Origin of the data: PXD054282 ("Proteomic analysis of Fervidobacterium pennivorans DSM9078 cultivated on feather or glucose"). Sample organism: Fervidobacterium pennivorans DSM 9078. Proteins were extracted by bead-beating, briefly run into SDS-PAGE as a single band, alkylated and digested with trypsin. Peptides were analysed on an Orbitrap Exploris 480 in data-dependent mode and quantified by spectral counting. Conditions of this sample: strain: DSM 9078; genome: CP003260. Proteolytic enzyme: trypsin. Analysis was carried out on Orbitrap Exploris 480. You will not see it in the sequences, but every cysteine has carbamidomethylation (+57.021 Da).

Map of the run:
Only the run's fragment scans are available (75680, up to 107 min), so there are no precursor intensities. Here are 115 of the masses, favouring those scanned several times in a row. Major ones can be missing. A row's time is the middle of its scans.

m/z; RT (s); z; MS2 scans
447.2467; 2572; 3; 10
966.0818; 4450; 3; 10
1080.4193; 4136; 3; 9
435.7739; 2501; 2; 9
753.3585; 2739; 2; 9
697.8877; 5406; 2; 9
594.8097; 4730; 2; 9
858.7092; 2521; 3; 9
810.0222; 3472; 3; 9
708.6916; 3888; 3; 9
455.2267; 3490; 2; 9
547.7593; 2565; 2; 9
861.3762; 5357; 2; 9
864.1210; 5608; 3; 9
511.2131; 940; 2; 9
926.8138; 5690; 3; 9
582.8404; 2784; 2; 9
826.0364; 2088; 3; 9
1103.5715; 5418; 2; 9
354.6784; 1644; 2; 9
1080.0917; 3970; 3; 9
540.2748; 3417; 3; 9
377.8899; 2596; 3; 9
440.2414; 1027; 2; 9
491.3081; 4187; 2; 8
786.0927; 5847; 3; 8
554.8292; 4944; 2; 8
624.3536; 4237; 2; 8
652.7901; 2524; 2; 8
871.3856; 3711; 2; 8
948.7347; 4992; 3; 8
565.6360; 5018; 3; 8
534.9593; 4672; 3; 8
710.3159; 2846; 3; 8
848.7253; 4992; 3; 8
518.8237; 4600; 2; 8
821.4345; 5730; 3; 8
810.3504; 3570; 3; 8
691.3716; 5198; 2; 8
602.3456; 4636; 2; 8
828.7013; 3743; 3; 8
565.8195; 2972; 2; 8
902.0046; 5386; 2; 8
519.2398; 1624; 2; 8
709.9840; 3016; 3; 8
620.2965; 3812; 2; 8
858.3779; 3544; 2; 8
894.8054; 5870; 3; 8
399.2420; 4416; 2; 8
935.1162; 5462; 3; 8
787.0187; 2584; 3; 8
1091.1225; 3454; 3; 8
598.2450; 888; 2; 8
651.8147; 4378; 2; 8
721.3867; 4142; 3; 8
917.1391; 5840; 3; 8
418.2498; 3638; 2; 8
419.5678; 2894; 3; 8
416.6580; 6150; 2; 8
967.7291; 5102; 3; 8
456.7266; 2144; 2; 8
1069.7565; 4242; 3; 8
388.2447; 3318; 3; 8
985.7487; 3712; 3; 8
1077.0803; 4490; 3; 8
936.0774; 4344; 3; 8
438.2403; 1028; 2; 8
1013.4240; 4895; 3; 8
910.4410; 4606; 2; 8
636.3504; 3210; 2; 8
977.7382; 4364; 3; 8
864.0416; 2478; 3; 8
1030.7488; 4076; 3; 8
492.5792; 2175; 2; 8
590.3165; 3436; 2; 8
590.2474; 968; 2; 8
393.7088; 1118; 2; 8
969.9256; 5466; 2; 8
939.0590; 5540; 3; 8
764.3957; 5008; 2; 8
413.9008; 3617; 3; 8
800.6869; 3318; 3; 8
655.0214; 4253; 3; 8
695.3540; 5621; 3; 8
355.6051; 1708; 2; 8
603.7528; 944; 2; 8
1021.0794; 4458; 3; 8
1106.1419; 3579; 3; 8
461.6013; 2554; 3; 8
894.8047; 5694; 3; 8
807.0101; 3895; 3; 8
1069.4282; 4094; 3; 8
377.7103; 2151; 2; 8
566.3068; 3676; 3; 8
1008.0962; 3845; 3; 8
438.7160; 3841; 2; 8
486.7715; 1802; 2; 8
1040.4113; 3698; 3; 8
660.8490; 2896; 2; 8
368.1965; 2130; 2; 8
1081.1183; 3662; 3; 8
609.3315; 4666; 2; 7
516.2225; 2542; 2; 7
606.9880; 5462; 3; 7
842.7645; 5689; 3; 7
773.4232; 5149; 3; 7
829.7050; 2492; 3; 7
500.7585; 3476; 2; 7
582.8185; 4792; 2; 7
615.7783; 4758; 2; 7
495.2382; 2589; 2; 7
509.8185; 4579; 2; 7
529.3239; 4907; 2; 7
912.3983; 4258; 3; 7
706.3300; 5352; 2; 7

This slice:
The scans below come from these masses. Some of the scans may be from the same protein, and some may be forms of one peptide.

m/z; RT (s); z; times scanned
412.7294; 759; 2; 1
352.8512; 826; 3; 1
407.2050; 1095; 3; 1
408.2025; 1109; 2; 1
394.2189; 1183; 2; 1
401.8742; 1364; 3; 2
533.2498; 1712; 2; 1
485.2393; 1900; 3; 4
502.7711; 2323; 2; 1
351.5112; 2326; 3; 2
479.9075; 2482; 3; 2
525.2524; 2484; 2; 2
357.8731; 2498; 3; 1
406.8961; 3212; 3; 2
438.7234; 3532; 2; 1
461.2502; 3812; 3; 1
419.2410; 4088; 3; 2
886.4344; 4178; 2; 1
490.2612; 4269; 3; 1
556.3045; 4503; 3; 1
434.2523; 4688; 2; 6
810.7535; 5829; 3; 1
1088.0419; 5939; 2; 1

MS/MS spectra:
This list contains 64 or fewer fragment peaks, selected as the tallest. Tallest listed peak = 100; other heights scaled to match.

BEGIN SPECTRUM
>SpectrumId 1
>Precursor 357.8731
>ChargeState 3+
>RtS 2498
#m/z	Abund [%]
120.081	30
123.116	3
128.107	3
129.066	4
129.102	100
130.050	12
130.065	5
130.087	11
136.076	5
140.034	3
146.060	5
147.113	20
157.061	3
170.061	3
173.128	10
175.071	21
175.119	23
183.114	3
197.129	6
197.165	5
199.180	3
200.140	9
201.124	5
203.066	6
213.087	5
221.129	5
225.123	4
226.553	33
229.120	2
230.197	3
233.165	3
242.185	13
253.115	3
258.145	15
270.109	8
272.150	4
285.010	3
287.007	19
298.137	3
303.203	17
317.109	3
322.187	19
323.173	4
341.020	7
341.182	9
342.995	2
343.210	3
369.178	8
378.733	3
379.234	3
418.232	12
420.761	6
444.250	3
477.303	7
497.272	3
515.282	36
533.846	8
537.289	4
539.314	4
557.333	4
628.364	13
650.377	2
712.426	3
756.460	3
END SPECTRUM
Candidates: {"DSLKIPDGVK": "99%"}
Fragment ions:
129.102,y1-H2O
515.282,y5
175.071,a2
147.113,y1
303.203,y3
258.145,y5^2
628.364,y6
418.232,y4
130.087,y1-NH3
369.178,internal PDGV
270.109,internal PDG
203.066,b2
557.333,b5
539.314,b5-H2O
378.733,y7^2
497.272,y5-H2O
298.137,b3-H2O
756.460,y7
444.250,b4

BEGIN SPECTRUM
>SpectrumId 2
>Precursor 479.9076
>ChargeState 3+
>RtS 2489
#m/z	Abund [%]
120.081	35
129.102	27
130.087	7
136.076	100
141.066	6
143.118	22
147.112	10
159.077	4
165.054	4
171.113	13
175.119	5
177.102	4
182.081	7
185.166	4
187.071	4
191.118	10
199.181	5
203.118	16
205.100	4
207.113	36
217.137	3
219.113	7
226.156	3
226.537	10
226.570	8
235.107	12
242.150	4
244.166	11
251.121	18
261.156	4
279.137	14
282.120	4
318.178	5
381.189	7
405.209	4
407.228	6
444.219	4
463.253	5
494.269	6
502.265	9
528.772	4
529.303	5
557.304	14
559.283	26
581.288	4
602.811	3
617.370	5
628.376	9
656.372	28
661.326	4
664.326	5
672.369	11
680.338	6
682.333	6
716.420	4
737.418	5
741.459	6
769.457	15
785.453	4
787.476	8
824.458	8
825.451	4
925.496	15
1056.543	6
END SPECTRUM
Candidates: {"YAFMTSTTKYPK": "99%"}
Fragment ions:
136.076,Imm-Y
207.113,a2
120.081,Imm-F
129.102,y1-H2O
925.496,y8
235.107,b2
244.166,y2
147.112,y1
824.458,y7
130.087,y1-NH3
1056.543,y9
407.228,y3
463.253,y8^2
737.418,y6
528.772,y9^2
226.156,y2-H2O

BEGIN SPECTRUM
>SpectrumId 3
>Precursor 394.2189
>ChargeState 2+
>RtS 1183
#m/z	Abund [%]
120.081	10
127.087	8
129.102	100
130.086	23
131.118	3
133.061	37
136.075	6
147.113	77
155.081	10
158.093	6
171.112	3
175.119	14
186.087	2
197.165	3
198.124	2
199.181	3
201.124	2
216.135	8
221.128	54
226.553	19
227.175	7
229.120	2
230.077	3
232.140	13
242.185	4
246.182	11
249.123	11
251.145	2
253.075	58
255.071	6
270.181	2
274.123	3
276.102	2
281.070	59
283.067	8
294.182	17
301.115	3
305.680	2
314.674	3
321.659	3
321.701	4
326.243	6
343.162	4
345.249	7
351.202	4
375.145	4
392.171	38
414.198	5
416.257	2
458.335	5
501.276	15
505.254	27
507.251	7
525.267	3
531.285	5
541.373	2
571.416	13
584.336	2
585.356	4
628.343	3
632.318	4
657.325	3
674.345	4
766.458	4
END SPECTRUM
Candidates: {"LKIDNAN": "50%"}
Fragment ions:
133.061,y1
242.185,b2
674.345,y6
301.115,y3-NH3
657.325,y6-NH3
186.087,y2-H2O
584.336,b5

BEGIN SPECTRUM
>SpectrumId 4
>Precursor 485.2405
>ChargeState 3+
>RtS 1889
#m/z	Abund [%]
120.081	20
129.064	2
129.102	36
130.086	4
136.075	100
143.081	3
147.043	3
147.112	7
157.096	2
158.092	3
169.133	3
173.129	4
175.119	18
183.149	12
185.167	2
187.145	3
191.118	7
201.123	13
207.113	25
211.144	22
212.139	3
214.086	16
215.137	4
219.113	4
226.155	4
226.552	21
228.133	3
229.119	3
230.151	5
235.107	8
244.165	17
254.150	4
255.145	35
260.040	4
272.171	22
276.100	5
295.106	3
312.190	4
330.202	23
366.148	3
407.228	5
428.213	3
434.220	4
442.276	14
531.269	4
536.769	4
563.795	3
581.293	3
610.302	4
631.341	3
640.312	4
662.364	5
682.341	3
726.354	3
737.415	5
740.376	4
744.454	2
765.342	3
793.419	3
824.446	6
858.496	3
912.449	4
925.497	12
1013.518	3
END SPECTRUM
Relative to scan 2, the neutral mass is about 16.00 Da heavier. The peaks in common include that scan's b2, y1, y2, y3, y6, y7 and y8. Moved by the same mass, divided by the ion's charge: scan 2's y9^2 to 536.769.
Candidates: {"YAFM[Oxidation]TSTTKYPK": "99%"}
Fragment ions:
136.075,Imm-Y
129.102,y1-H2O
207.113,a2
120.081,Imm-F
244.165,y2
925.497,y8
235.107,b2
147.112,y1
824.446,y7
407.228,y3
737.415,y6
226.155,y2-H2O
610.302,y10^2
130.086,y1-NH3
536.769,y9^2
366.148,internal AFM[Oxidation]

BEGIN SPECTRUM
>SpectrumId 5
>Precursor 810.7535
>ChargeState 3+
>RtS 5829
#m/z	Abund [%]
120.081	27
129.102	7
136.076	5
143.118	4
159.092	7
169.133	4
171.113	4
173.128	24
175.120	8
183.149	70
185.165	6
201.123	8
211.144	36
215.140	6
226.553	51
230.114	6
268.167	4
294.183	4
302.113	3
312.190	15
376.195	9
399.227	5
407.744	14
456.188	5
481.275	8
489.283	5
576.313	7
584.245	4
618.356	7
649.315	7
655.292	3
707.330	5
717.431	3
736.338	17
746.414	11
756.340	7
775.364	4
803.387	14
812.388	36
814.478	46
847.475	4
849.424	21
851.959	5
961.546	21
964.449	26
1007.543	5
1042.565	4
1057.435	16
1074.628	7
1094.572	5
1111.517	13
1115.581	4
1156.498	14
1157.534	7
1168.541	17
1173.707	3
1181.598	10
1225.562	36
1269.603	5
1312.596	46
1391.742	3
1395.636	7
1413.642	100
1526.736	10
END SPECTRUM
Candidates: {"TVPGWDQATWDVIFPVSEKVR": "90%"}
Fragment ions:
814.478,y7
120.081,Imm-F
173.128,a2
961.546,y8
407.744,y7^2
201.123,b2
175.120,y1
481.275,y8^2
1074.628,y9
618.356,y5
159.092,Imm-W
456.188,internal PGWD
399.227,y7-NH3^2
584.245,internal PGWDQ
1115.581,y19^2
1173.707,y10
717.431,y6

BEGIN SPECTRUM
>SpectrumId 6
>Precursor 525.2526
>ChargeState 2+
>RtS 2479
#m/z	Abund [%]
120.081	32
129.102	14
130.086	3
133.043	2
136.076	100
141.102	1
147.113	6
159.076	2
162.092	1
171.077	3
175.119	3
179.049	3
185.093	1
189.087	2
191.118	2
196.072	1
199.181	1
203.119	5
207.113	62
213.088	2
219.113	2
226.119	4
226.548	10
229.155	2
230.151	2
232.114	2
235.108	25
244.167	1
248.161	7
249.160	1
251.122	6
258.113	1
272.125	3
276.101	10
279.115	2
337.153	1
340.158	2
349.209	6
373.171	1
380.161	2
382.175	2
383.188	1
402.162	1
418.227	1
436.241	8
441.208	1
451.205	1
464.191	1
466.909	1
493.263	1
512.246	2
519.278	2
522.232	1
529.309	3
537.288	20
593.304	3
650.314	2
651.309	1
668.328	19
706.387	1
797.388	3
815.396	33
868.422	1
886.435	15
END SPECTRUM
Against scan 2, the neutral mass is about 388.21 Da lighter. Shared peaks include scan 2's b2 and y1. Shifted by that mass: scan 2's y6 to 349.209 (y3 here), y7 to 436.241 (y4 here), y8 to 537.288 (y5 here), y9 to 668.328 (y6 here).
Candidates: {"YAFMTSTTK": "99%"}
Fragment ions:
136.076,Imm-Y
207.113,a2
815.396,y7
120.081,Imm-F
235.108,b2
537.288,y5
668.328,y6
886.435,y8
129.102,y1-H2O
436.241,y4
248.161,y2
251.122,internal FM-CO
349.209,y3
147.113,y1
171.077,internal TS-H2O
797.388,y7-H2O
130.086,y1-NH3
519.278,y5-H2O
191.118,internal AF-CO
382.175,b3
279.115,internal FM
189.087,internal TS
219.113,internal AF
230.151,y2-H2O
650.314,y6-H2O
380.161,internal FMT
868.422,y8-H2O
418.227,y4-H2O

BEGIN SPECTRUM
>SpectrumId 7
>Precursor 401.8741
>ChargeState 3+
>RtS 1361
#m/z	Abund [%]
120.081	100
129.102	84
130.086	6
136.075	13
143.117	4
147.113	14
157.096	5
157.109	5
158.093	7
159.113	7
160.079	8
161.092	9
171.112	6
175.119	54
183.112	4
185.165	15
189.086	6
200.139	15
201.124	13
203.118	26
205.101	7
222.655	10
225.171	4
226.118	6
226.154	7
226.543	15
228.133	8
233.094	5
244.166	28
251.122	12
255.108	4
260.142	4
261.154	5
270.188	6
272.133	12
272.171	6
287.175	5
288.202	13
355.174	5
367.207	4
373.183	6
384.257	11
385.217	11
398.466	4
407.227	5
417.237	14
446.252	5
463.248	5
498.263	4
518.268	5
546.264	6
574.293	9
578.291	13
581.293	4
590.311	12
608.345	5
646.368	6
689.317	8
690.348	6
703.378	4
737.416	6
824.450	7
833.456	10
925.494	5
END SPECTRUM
Relative to scan 2, the neutral mass is about 234.10 Da lighter. The peaks in common include that scan's y1, y2, y3, y6, y7, y8 and y8^2.
Candidates: {"FMTSTTKYPK": "90%"}
Fragment ions:
120.081,Imm-F
129.102,y1-H2O
244.166,y2
147.113,y1
136.075,Imm-Y
251.122,a2
226.154,y2-H2O
824.450,y7
737.416,y6
130.086,y1-NH3
407.227,y3
463.248,y8^2
925.494,y8

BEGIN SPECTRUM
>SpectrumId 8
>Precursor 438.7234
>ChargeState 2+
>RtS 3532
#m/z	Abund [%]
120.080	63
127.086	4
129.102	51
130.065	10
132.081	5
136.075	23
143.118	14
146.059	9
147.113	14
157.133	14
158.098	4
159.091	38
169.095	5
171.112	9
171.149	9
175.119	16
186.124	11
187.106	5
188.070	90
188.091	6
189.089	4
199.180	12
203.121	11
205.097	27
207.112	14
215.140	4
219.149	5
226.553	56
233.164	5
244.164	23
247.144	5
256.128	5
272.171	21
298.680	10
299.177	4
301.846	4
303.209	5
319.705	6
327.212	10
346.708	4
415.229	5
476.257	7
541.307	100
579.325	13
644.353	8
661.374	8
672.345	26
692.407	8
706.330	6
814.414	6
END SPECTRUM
Candidates: {"AVRVDMW": "80%"}
Fragment ions:
541.307,b5
159.091,Imm-W
205.097,y1
672.345,b6
143.118,a2
327.212,b3
171.112,b2
644.353,a6
706.330,y5

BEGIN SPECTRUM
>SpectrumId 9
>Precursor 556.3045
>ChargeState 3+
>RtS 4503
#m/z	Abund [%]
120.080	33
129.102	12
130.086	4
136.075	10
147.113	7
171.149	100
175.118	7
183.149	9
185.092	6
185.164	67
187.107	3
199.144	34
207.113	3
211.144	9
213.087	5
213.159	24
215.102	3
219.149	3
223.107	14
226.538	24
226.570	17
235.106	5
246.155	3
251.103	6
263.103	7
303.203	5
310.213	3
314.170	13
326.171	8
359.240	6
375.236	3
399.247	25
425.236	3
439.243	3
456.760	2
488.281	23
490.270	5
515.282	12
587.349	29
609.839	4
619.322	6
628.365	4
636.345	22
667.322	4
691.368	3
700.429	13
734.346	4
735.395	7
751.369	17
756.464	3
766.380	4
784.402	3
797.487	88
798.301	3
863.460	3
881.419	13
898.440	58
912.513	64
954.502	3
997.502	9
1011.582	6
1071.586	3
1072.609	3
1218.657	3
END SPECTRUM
Compared with scan 1, the neutral mass is about 595.29 Da heavier. The peaks in common include that scan's y1, y3, y5, y6 and y7.
Candidates: {"VVSYFDSLKIPDGVK": "95%"}
Fragment ions:
171.149,a2
199.144,b2
120.080,Imm-F
129.102,y1-H2O
515.282,y5
136.075,Imm-Y
326.171,internal IPD
147.113,y1
303.203,y3
609.839,y11^2
628.365,y6
130.086,y1-NH3
1071.586,y10
1218.657,y11
756.464,y7
691.368,y12^2

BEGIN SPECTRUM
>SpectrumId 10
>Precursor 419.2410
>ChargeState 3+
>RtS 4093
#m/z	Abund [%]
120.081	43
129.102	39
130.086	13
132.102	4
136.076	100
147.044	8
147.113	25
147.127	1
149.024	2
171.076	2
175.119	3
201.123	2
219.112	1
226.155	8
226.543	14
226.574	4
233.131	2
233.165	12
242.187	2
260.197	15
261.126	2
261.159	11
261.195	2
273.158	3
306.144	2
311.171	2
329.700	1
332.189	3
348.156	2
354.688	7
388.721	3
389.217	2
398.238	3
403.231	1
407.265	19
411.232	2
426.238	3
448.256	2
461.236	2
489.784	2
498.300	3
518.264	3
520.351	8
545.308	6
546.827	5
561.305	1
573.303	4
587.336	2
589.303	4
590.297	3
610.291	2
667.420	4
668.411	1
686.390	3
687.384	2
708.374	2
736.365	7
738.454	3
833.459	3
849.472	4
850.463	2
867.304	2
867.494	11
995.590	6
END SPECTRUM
Candidates: {"YPKEAFLFLK": "99%"}
Fragment ions:
136.076,Imm-Y
120.081,Imm-F
129.102,y1-H2O
147.113,y1
407.265,y3
260.197,y2
130.086,y1-NH3
233.165,internal FL-CO
867.494,y7
261.159,internal FL
226.155,internal PK
520.351,y4
736.365,b6
995.590,y8
546.827,y9^2
667.420,y5
589.303,b5
849.472,y7-H2O
573.303,internal PKEAF
498.300,y8^2
738.454,y6
686.390,internal PKEAFL
426.238,internal PKEA
518.264,b4
242.187,y2-H2O
708.374,a6
348.156,internal EAF
489.784,y8-NH3^2
261.126,b2
850.463,y7-NH3
233.131,a2
389.217,b3
461.236,internal EAFL
219.112,internal AF
561.305,a5

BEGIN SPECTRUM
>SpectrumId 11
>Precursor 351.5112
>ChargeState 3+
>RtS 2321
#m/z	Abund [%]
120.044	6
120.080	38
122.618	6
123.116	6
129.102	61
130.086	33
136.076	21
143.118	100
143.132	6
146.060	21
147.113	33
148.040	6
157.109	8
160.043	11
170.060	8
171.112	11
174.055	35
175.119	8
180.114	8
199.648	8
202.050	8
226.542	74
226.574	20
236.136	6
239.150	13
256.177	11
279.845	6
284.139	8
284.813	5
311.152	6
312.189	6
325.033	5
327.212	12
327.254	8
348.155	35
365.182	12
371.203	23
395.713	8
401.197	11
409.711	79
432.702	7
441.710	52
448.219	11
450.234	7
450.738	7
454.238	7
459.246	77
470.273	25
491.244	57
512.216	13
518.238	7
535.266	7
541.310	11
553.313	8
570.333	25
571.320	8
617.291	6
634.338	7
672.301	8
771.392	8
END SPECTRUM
Candidates: {"AVRVDM[Oxidation]W[Dioxidation]K": "90%"}
Fragment ions:
143.118,a2
409.711,y6-CH4SO^2
459.246,y7-CH4SO^2
129.102,y1-H2O
491.244,y7^2
441.710,y6^2
348.155,y2-NH3
147.113,y1
130.086,y1-NH3
470.273,internal VRVD
371.203,internal RVD
512.216,y3
365.182,y2
327.212,b3
171.112,b2
541.310,b5
448.219,y3-CH4SO
432.702,y6-H2O^2
518.238,internal RVDM[Oxidation]

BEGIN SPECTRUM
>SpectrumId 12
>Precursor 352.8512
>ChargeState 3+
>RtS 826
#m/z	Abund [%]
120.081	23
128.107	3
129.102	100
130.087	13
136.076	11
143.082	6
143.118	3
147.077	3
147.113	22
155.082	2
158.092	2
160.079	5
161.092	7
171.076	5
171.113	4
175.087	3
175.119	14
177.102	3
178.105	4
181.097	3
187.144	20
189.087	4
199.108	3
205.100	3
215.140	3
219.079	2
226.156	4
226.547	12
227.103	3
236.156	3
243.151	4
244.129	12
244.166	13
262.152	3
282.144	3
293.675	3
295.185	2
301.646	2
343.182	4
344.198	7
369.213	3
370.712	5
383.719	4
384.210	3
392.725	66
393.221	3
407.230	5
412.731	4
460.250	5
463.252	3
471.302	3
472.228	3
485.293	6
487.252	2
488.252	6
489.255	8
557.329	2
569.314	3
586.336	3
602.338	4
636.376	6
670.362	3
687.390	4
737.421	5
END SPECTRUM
Relative to scan 7, the neutral mass is about 147.07 Da lighter. Shared peaks include scan 7's y1, y2, y3, y6 and y8^2.
Candidates: {"MTSTTKYPK": "99%"}
Fragment ions:
129.102,y1-H2O
147.113,y1
244.166,y2
130.087,y1-NH3
136.076,Imm-Y
636.376,y5
407.230,y3
737.421,y6
226.156,y2-H2O
412.731,y7^2
463.252,y8^2
369.213,y6^2
205.100,a2

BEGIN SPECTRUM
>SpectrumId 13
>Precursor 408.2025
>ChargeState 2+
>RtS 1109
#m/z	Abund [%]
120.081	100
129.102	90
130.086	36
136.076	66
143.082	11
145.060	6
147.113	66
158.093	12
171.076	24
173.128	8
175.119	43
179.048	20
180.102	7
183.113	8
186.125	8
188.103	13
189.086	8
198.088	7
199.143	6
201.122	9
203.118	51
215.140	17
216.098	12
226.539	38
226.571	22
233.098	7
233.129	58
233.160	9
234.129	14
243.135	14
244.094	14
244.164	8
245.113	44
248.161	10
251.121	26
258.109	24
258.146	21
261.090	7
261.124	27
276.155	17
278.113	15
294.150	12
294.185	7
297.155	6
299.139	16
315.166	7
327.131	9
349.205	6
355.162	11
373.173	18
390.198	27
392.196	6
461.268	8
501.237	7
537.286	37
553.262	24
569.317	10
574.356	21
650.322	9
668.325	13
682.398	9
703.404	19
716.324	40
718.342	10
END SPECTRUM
Against scan 6, the neutral mass is about 234.10 Da lighter. Shared peaks include scan 6's y1, y2, y3, y5 and y6.
Candidates: {"FMTSTTK": "98%"}
Fragment ions:
120.081,Imm-F
129.102,y1-H2O
147.113,y1
537.286,y5
130.086,y1-NH3
251.121,a2
668.325,y6
248.161,y2
650.322,y6-H2O
349.205,y3

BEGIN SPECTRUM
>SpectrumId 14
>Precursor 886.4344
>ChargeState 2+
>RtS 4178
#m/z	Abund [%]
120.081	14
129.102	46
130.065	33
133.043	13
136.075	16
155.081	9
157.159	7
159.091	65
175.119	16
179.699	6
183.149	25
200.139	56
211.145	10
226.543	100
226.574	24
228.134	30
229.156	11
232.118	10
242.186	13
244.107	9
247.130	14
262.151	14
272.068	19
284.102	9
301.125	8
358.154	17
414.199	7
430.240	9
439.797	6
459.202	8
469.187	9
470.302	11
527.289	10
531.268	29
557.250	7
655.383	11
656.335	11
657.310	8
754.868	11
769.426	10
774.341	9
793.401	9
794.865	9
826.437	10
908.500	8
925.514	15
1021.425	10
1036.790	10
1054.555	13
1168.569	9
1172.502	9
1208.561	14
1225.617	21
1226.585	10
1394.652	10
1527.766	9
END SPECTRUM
Candidates: {"LKIDNANGVENGWNID": "99%"}
Fragment ions:
159.091,Imm-W
1225.617,b12
358.154,internal NGW
925.514,b9
247.130,y2
242.186,b2
1054.555,b10
470.302,b4
754.868,b14-NH3^2
655.383,b6
826.437,b8
1394.652,b13-NH3
769.426,b7
908.500,b9-NH3
414.199,internal IDNA

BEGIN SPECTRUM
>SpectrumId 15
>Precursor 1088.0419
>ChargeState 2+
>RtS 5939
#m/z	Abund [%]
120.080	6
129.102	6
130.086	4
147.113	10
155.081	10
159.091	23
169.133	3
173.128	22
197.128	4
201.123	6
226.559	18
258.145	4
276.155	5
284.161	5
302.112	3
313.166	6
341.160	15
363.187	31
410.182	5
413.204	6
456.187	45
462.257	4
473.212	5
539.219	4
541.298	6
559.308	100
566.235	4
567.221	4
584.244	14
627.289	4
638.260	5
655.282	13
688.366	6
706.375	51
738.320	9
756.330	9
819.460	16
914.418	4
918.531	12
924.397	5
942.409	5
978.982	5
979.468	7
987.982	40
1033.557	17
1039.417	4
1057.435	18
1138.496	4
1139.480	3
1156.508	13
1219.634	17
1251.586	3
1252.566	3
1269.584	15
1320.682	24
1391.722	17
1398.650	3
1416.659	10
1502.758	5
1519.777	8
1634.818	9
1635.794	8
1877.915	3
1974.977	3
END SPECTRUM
Against scan 5, this peptide measures about 255.17 Da lighter. Recurring here: that scan's b2. Moved by the same mass: that scan's y5 to 363.187 (y3 here), y6 to 462.257 (y4 here), y7 to 559.308 (y5 here), y8 to 706.375 (y6 here), y9 to 819.460 (y7 here).
Candidates: {"TVPGWDQATWDVIFPVSEK": "99%"}
Fragment ions:
559.308,y5
706.375,y6
456.187,internal PGWD
987.982,y17^2
363.187,y3
1320.682,y11
159.091,Imm-W
173.128,a2
1219.634,y10
1033.557,y9
1391.722,y12
819.460,y7
341.160,internal PGW
584.244,internal PGWDQ
655.282,internal PGWDQA
918.531,y8
147.113,y1
155.081,internal PG
1634.818,y14
1519.777,y13
979.468,y17-NH3^2
201.123,b2
120.080,Imm-F
129.102,y1-H2O
688.366,y6-H2O
541.298,y5-H2O
413.204,internal PVSE
978.982,y17-H2O^2
276.155,y2
1502.758,y13-NH3
284.161,internal PVS
197.128,internal VP
258.145,y2-H2O
462.257,y4
130.086,y1-NH3
169.133,internal VP-CO
302.112,internal WD
1877.915,y16

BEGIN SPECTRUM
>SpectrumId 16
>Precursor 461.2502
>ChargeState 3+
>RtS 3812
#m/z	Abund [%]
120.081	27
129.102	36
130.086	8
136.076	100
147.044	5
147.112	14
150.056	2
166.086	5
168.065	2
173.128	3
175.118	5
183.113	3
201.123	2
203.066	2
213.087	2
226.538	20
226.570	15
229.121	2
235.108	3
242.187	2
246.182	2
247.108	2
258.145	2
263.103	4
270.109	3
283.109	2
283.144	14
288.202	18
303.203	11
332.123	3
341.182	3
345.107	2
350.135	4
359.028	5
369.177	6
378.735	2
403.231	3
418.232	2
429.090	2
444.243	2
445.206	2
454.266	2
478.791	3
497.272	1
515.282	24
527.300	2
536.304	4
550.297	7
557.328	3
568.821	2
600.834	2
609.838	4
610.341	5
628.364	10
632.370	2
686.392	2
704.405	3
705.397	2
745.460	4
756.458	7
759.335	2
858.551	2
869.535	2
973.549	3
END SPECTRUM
Compared with scan 9, the neutral mass is about 285.16 Da lighter. Shared peaks include that scan's y1, y3, y5, y6, y7 and y11^2.
Candidates: {"YFDSLKIPDGVK": "99%"}
Fragment ions:
136.076,Imm-Y
129.102,y1-H2O
120.081,Imm-F
515.282,y5
283.144,a2
147.112,y1
303.203,y3
628.364,y6
130.086,y1-NH3
756.458,y7
369.177,b6-NH3^2
610.341,y11^2 M+1
536.304,y10^2
350.135,internal FDS
263.103,internal FD
609.838,y11^2
270.109,internal PDG
332.123,internal FDS-H2O
173.128,internal SL-CO
183.113,internal SL-H2O
235.108,internal FD-CO
478.791,y9^2
213.087,internal PD
258.145,y5^2
201.123,internal SL
378.735,y7^2
246.182,y2
242.187,internal LK
418.232,y4
527.300,y10-H2O^2
444.243,internal DSLK
203.066,internal DS
600.834,y11-H2O^2
454.266,internal KIPD
869.535,y8
497.272,y5-H2O

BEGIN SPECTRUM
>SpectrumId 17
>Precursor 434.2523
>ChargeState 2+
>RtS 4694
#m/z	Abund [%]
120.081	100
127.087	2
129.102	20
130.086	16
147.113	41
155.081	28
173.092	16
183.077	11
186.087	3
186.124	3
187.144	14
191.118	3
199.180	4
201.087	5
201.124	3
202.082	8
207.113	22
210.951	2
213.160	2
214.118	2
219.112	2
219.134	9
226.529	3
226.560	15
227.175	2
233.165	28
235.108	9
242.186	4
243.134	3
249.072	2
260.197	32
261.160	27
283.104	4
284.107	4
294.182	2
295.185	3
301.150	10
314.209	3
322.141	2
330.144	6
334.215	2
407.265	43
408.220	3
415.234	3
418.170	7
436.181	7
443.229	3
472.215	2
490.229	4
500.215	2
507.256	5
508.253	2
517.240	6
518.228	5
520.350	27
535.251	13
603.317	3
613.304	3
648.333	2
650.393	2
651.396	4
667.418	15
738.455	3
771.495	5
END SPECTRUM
Compared with scan 10, this peptide measures about 388.21 Da lighter. Shared peaks include scan 10's y1, y2, y3, y4, y5 and y6. Moved by the same mass: scan 10's b5 to 201.087 (b2 here).
Candidates: {"EAFLFLK": "99%"}
Fragment ions:
120.081,Imm-F
407.265,y3
147.113,y1
260.197,y2
233.165,internal FL-CO
520.350,y4
261.160,internal FL
129.102,y1-H2O
173.092,a2
130.086,y1-NH3
667.418,y5
183.077,b2-H2O
330.144,b3-H2O
201.087,b2
242.186,y2-H2O
191.118,internal AF-CO
738.455,y6
443.229,b4-H2O
650.393,y5-NH3
219.112,internal AF
334.215,y5^2

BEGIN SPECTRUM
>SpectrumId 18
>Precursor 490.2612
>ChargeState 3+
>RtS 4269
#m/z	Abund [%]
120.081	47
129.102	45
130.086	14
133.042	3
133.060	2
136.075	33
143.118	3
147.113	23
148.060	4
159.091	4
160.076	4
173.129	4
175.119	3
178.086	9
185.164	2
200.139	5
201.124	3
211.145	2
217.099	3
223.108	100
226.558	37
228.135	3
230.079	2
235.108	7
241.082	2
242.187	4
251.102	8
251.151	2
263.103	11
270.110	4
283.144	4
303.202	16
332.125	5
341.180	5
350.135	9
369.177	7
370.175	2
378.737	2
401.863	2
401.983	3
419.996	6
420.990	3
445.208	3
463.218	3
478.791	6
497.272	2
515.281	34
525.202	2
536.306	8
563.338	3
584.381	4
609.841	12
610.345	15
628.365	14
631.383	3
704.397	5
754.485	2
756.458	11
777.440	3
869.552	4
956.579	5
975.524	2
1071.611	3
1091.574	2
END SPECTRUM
Relative to scan 16, this peptide measures about 87.03 Da heavier. Shared peaks include scan 16's y5, y6, y7, y7^2, y8, y9^2, y10^2 and y11^2.
Candidates: {"SYFDSLKIPDGVK": "99%"}
Fragment ions:
223.108,a2
120.081,Imm-F
129.102,y1-H2O
515.281,y5
136.075,Imm-Y
147.113,y1
303.202,y3
610.345,y11^2 M+1
628.365,y6
130.086,y1-NH3
609.841,y11^2
756.458,y7
263.103,internal FD
350.135,internal FDS
251.102,b2
536.306,y10^2
235.108,internal FD-CO
369.177,internal PDGV
478.791,y9^2
956.579,y9
332.125,internal FDS-H2O
173.129,internal SL-CO
270.110,internal PDG
242.187,internal LK
869.552,y8
201.124,internal SL
1071.611,y10
463.218,internal FDSL
378.737,y7^2
497.272,y5-H2O
370.175,a3
211.145,internal IP

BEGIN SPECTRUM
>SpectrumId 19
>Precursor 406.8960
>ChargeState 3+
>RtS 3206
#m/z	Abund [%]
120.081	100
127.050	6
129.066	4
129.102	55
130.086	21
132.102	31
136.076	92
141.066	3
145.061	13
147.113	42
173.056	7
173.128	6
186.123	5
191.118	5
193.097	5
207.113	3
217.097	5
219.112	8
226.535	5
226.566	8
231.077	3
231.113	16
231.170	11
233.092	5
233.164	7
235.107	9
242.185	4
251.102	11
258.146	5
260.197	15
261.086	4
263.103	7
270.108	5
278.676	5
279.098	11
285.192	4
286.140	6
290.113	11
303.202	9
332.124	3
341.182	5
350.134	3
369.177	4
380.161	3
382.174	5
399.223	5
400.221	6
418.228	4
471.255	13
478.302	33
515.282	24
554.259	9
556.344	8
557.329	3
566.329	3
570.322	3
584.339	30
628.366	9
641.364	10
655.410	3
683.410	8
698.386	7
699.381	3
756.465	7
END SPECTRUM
Against scan 1, this peptide measures about 147.07 Da heavier. The peaks in common include scan 1's y1, y3, y4, y5, y5^2, y6 and y7. Moved by the same mass: scan 1's b2 to 350.134 (b3 here).
Candidates: {"FDSLKIPDGVK": "99%"}
Fragment ions:
120.081,Imm-F
129.102,y1-H2O
147.113,y1
515.282,y5
130.086,y1-NH3
303.202,y3
628.366,y6
235.107,a2
756.465,y7
263.103,b2
400.221,y4-H2O
270.108,internal PDG
258.146,y5^2
369.177,internal PDGV
418.228,y4
285.192,y3-H2O
332.124,b3-H2O
350.134,b3

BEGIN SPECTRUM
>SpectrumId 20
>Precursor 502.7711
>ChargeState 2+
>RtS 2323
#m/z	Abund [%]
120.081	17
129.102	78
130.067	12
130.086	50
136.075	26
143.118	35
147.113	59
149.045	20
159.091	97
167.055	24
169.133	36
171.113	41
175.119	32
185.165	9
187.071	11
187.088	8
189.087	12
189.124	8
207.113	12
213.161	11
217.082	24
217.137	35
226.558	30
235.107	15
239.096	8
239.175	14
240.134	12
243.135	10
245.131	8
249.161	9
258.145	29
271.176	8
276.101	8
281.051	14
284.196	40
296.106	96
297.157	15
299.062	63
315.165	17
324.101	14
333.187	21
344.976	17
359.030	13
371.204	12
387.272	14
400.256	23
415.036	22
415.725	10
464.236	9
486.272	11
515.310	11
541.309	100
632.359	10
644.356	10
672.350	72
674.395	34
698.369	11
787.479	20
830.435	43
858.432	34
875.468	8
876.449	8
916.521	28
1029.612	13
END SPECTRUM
Relative to scan 11, the neutral mass is about 47.98 Da lighter. Shared peaks include scan 11's b2, b5 and y1. Shifted by that mass: that scan's y3 to 464.236.
Candidates: {"AVRVDMWK": "95%"}
Fragment ions:
541.309,b5
159.091,Imm-W
129.102,y1-H2O
672.350,b6
147.113,y1
130.086,y1-NH3
830.435,a7
171.113,b2
143.118,a2
858.432,b7
371.204,internal RVD
644.356,a6
464.236,y3
Another precursor seems to contribute: IMAYIEIGKKEGR (3+), giving y1 175.119, b2 245.131, y6 674.395, y7 787.479, y8 916.521, y9 1029.612

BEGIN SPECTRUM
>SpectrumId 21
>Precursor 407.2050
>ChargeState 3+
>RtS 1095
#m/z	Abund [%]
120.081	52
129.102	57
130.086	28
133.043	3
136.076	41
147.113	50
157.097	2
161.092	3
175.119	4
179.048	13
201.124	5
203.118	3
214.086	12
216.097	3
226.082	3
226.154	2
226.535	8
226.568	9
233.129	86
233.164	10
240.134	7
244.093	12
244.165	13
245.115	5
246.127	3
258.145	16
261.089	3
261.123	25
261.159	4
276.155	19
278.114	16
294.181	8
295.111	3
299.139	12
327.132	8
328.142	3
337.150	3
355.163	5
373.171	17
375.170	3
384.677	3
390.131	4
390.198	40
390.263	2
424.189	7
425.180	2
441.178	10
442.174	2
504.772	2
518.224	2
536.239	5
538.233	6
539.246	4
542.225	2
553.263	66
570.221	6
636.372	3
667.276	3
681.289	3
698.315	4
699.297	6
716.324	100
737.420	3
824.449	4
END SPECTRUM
Against scan 7, this peptide measures about 15.99 Da heavier. Recurring here: scan 7's y1, y2, y6 and y7.
Candidates: {"FM[Oxidation]TSTTKYPK": "99%"}
Fragment ions:
129.102,y1-H2O
120.081,Imm-F
147.113,y1
136.076,Imm-Y
390.198,y3-NH3
130.086,y1-NH3
244.165,y2
824.449,y7
636.372,y5
667.276,b6-H2O
737.420,y6
295.111,b2
226.154,y2-H2O

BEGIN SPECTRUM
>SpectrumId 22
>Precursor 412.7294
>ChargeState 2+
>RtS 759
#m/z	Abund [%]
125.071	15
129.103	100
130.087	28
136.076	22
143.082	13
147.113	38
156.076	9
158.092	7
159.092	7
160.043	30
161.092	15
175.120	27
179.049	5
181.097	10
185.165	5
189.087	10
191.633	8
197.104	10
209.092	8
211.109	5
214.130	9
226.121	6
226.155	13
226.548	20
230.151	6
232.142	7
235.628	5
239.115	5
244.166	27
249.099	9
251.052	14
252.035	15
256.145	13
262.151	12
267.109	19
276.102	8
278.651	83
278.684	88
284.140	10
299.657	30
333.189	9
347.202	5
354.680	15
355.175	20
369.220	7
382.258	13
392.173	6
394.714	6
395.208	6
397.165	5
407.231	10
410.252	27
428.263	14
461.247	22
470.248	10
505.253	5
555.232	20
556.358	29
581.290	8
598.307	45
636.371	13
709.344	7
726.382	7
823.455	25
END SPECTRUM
Relative to scan 12, this peptide measures about 232.09 Da lighter. Shared peaks include that scan's y1, y2, y3, y5 and y6^2.
Candidates: {"STTKYPK": "95%"}
Fragment ions:
129.103,y1-H2O
147.113,y1
130.087,y1-NH3
244.166,y2
136.076,Imm-Y
161.092,a2
226.155,y2-H2O
636.371,y5
189.087,b2
407.231,y3
581.290,b5
369.220,y6^2

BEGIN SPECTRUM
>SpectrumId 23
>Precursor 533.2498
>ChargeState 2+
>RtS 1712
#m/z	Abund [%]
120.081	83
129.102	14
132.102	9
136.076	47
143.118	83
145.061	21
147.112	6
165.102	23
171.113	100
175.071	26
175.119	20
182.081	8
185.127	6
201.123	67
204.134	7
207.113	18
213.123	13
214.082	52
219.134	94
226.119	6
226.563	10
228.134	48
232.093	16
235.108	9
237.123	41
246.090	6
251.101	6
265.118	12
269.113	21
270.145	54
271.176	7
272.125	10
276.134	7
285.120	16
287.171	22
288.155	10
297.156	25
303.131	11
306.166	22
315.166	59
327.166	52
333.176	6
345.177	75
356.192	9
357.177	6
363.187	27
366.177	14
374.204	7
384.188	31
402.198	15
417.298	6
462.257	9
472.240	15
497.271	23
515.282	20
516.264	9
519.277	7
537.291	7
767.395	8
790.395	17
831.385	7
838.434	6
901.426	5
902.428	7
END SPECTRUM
Relative to scan 6, the neutral mass is about 15.99 Da heavier. The peaks in common include scan 6's b2, y1 and y5. Shifted by that mass: scan 6's y7 to 831.385, y8 to 902.428.
Candidates: {"YAFM[Oxidation]TSTTK": "55%"}
Fragment ions:
120.081,Imm-F
136.076,Imm-Y
207.113,a2
129.102,y1-H2O
235.108,b2
767.395,y7-CH4SO
902.428,y8
519.277,y5-H2O
831.385,y7
537.291,y5
838.434,y8-CH4SO
147.112,y1

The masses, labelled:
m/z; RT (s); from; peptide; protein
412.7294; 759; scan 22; STTKYPK; ABC-type sugar transport system, periplasmic component (H9UAP9)
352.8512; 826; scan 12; MTSTTKYPK; ABC-type sugar transport system, periplasmic component (H9UAP9)
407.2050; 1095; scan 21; FM[Oxidation]TSTTKYPK; ABC-type sugar transport system, periplasmic component (H9UAP9)
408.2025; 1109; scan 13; FMTSTTK; ABC-type sugar transport system, periplasmic component (H9UAP9)
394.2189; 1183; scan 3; LKIDNAN (uncertain); ABC-type sugar transport system, periplasmic component (H9UAP9), if the peptide is right
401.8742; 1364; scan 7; FMTSTTKYPK; ABC-type sugar transport system, periplasmic component (H9UAP9)
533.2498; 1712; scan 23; YAFM[Oxidation]TSTTK (uncertain); ABC-type sugar transport system, periplasmic component (H9UAP9), if the peptide is right
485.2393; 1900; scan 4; YAFM[Oxidation]TSTTKYPK; ABC-type sugar transport system, periplasmic component (H9UAP9)
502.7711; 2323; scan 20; AVRVDMWK; ABC-type sugar transport system, periplasmic component (H9UAP9)
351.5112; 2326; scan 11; AVRVDM[Oxidation]W[Dioxidation]K; ABC-type sugar transport system, periplasmic component (H9UAP9)
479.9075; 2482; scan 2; YAFMTSTTKYPK; ABC-type sugar transport system, periplasmic component (H9UAP9)
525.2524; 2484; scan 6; YAFMTSTTK; ABC-type sugar transport system, periplasmic component (H9UAP9)
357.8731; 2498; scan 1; DSLKIPDGVK; ABC-type sugar transport system, periplasmic component (H9UAP9)
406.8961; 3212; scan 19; FDSLKIPDGVK; ABC-type sugar transport system, periplasmic component (H9UAP9)
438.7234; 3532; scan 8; AVRVDMW (uncertain); ABC-type sugar transport system, periplasmic component (H9UAP9), if the peptide is right
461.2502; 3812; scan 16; YFDSLKIPDGVK; ABC-type sugar transport system, periplasmic component (H9UAP9)
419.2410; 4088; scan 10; YPKEAFLFLK; ABC-type sugar transport system, periplasmic component (H9UAP9)
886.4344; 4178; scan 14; LKIDNANGVENGWNID; ABC-type sugar transport system, periplasmic component (H9UAP9)
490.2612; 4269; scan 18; SYFDSLKIPDGVK; ABC-type sugar transport system, periplasmic component (H9UAP9)
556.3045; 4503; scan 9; VVSYFDSLKIPDGVK; ABC-type sugar transport system, periplasmic component (H9UAP9)
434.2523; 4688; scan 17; EAFLFLK; ABC-type sugar transport system, periplasmic component (H9UAP9)
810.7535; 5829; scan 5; TVPGWDQATWDVIFPVSEKVR; ABC-type sugar transport system, periplasmic component (H9UAP9)
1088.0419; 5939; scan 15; TVPGWDQATWDVIFPVSEK; ABC-type sugar transport system, periplasmic component (H9UAP9)

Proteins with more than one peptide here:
- Scans 1, 2, 4, 5, 6, 7, 9, 10, 11, 12, 13, 14, 15, 16, 17, 18, 19, 20, 21 and 22: 17 peptides of ABC-type sugar transport system, periplasmic component (Ferpe_0452, H9UAP9). These scans cover residues 305-323, 336-351, 362-376 and 385-413 of its 462 residues. Scans 3, 8 and 23 may belong here too.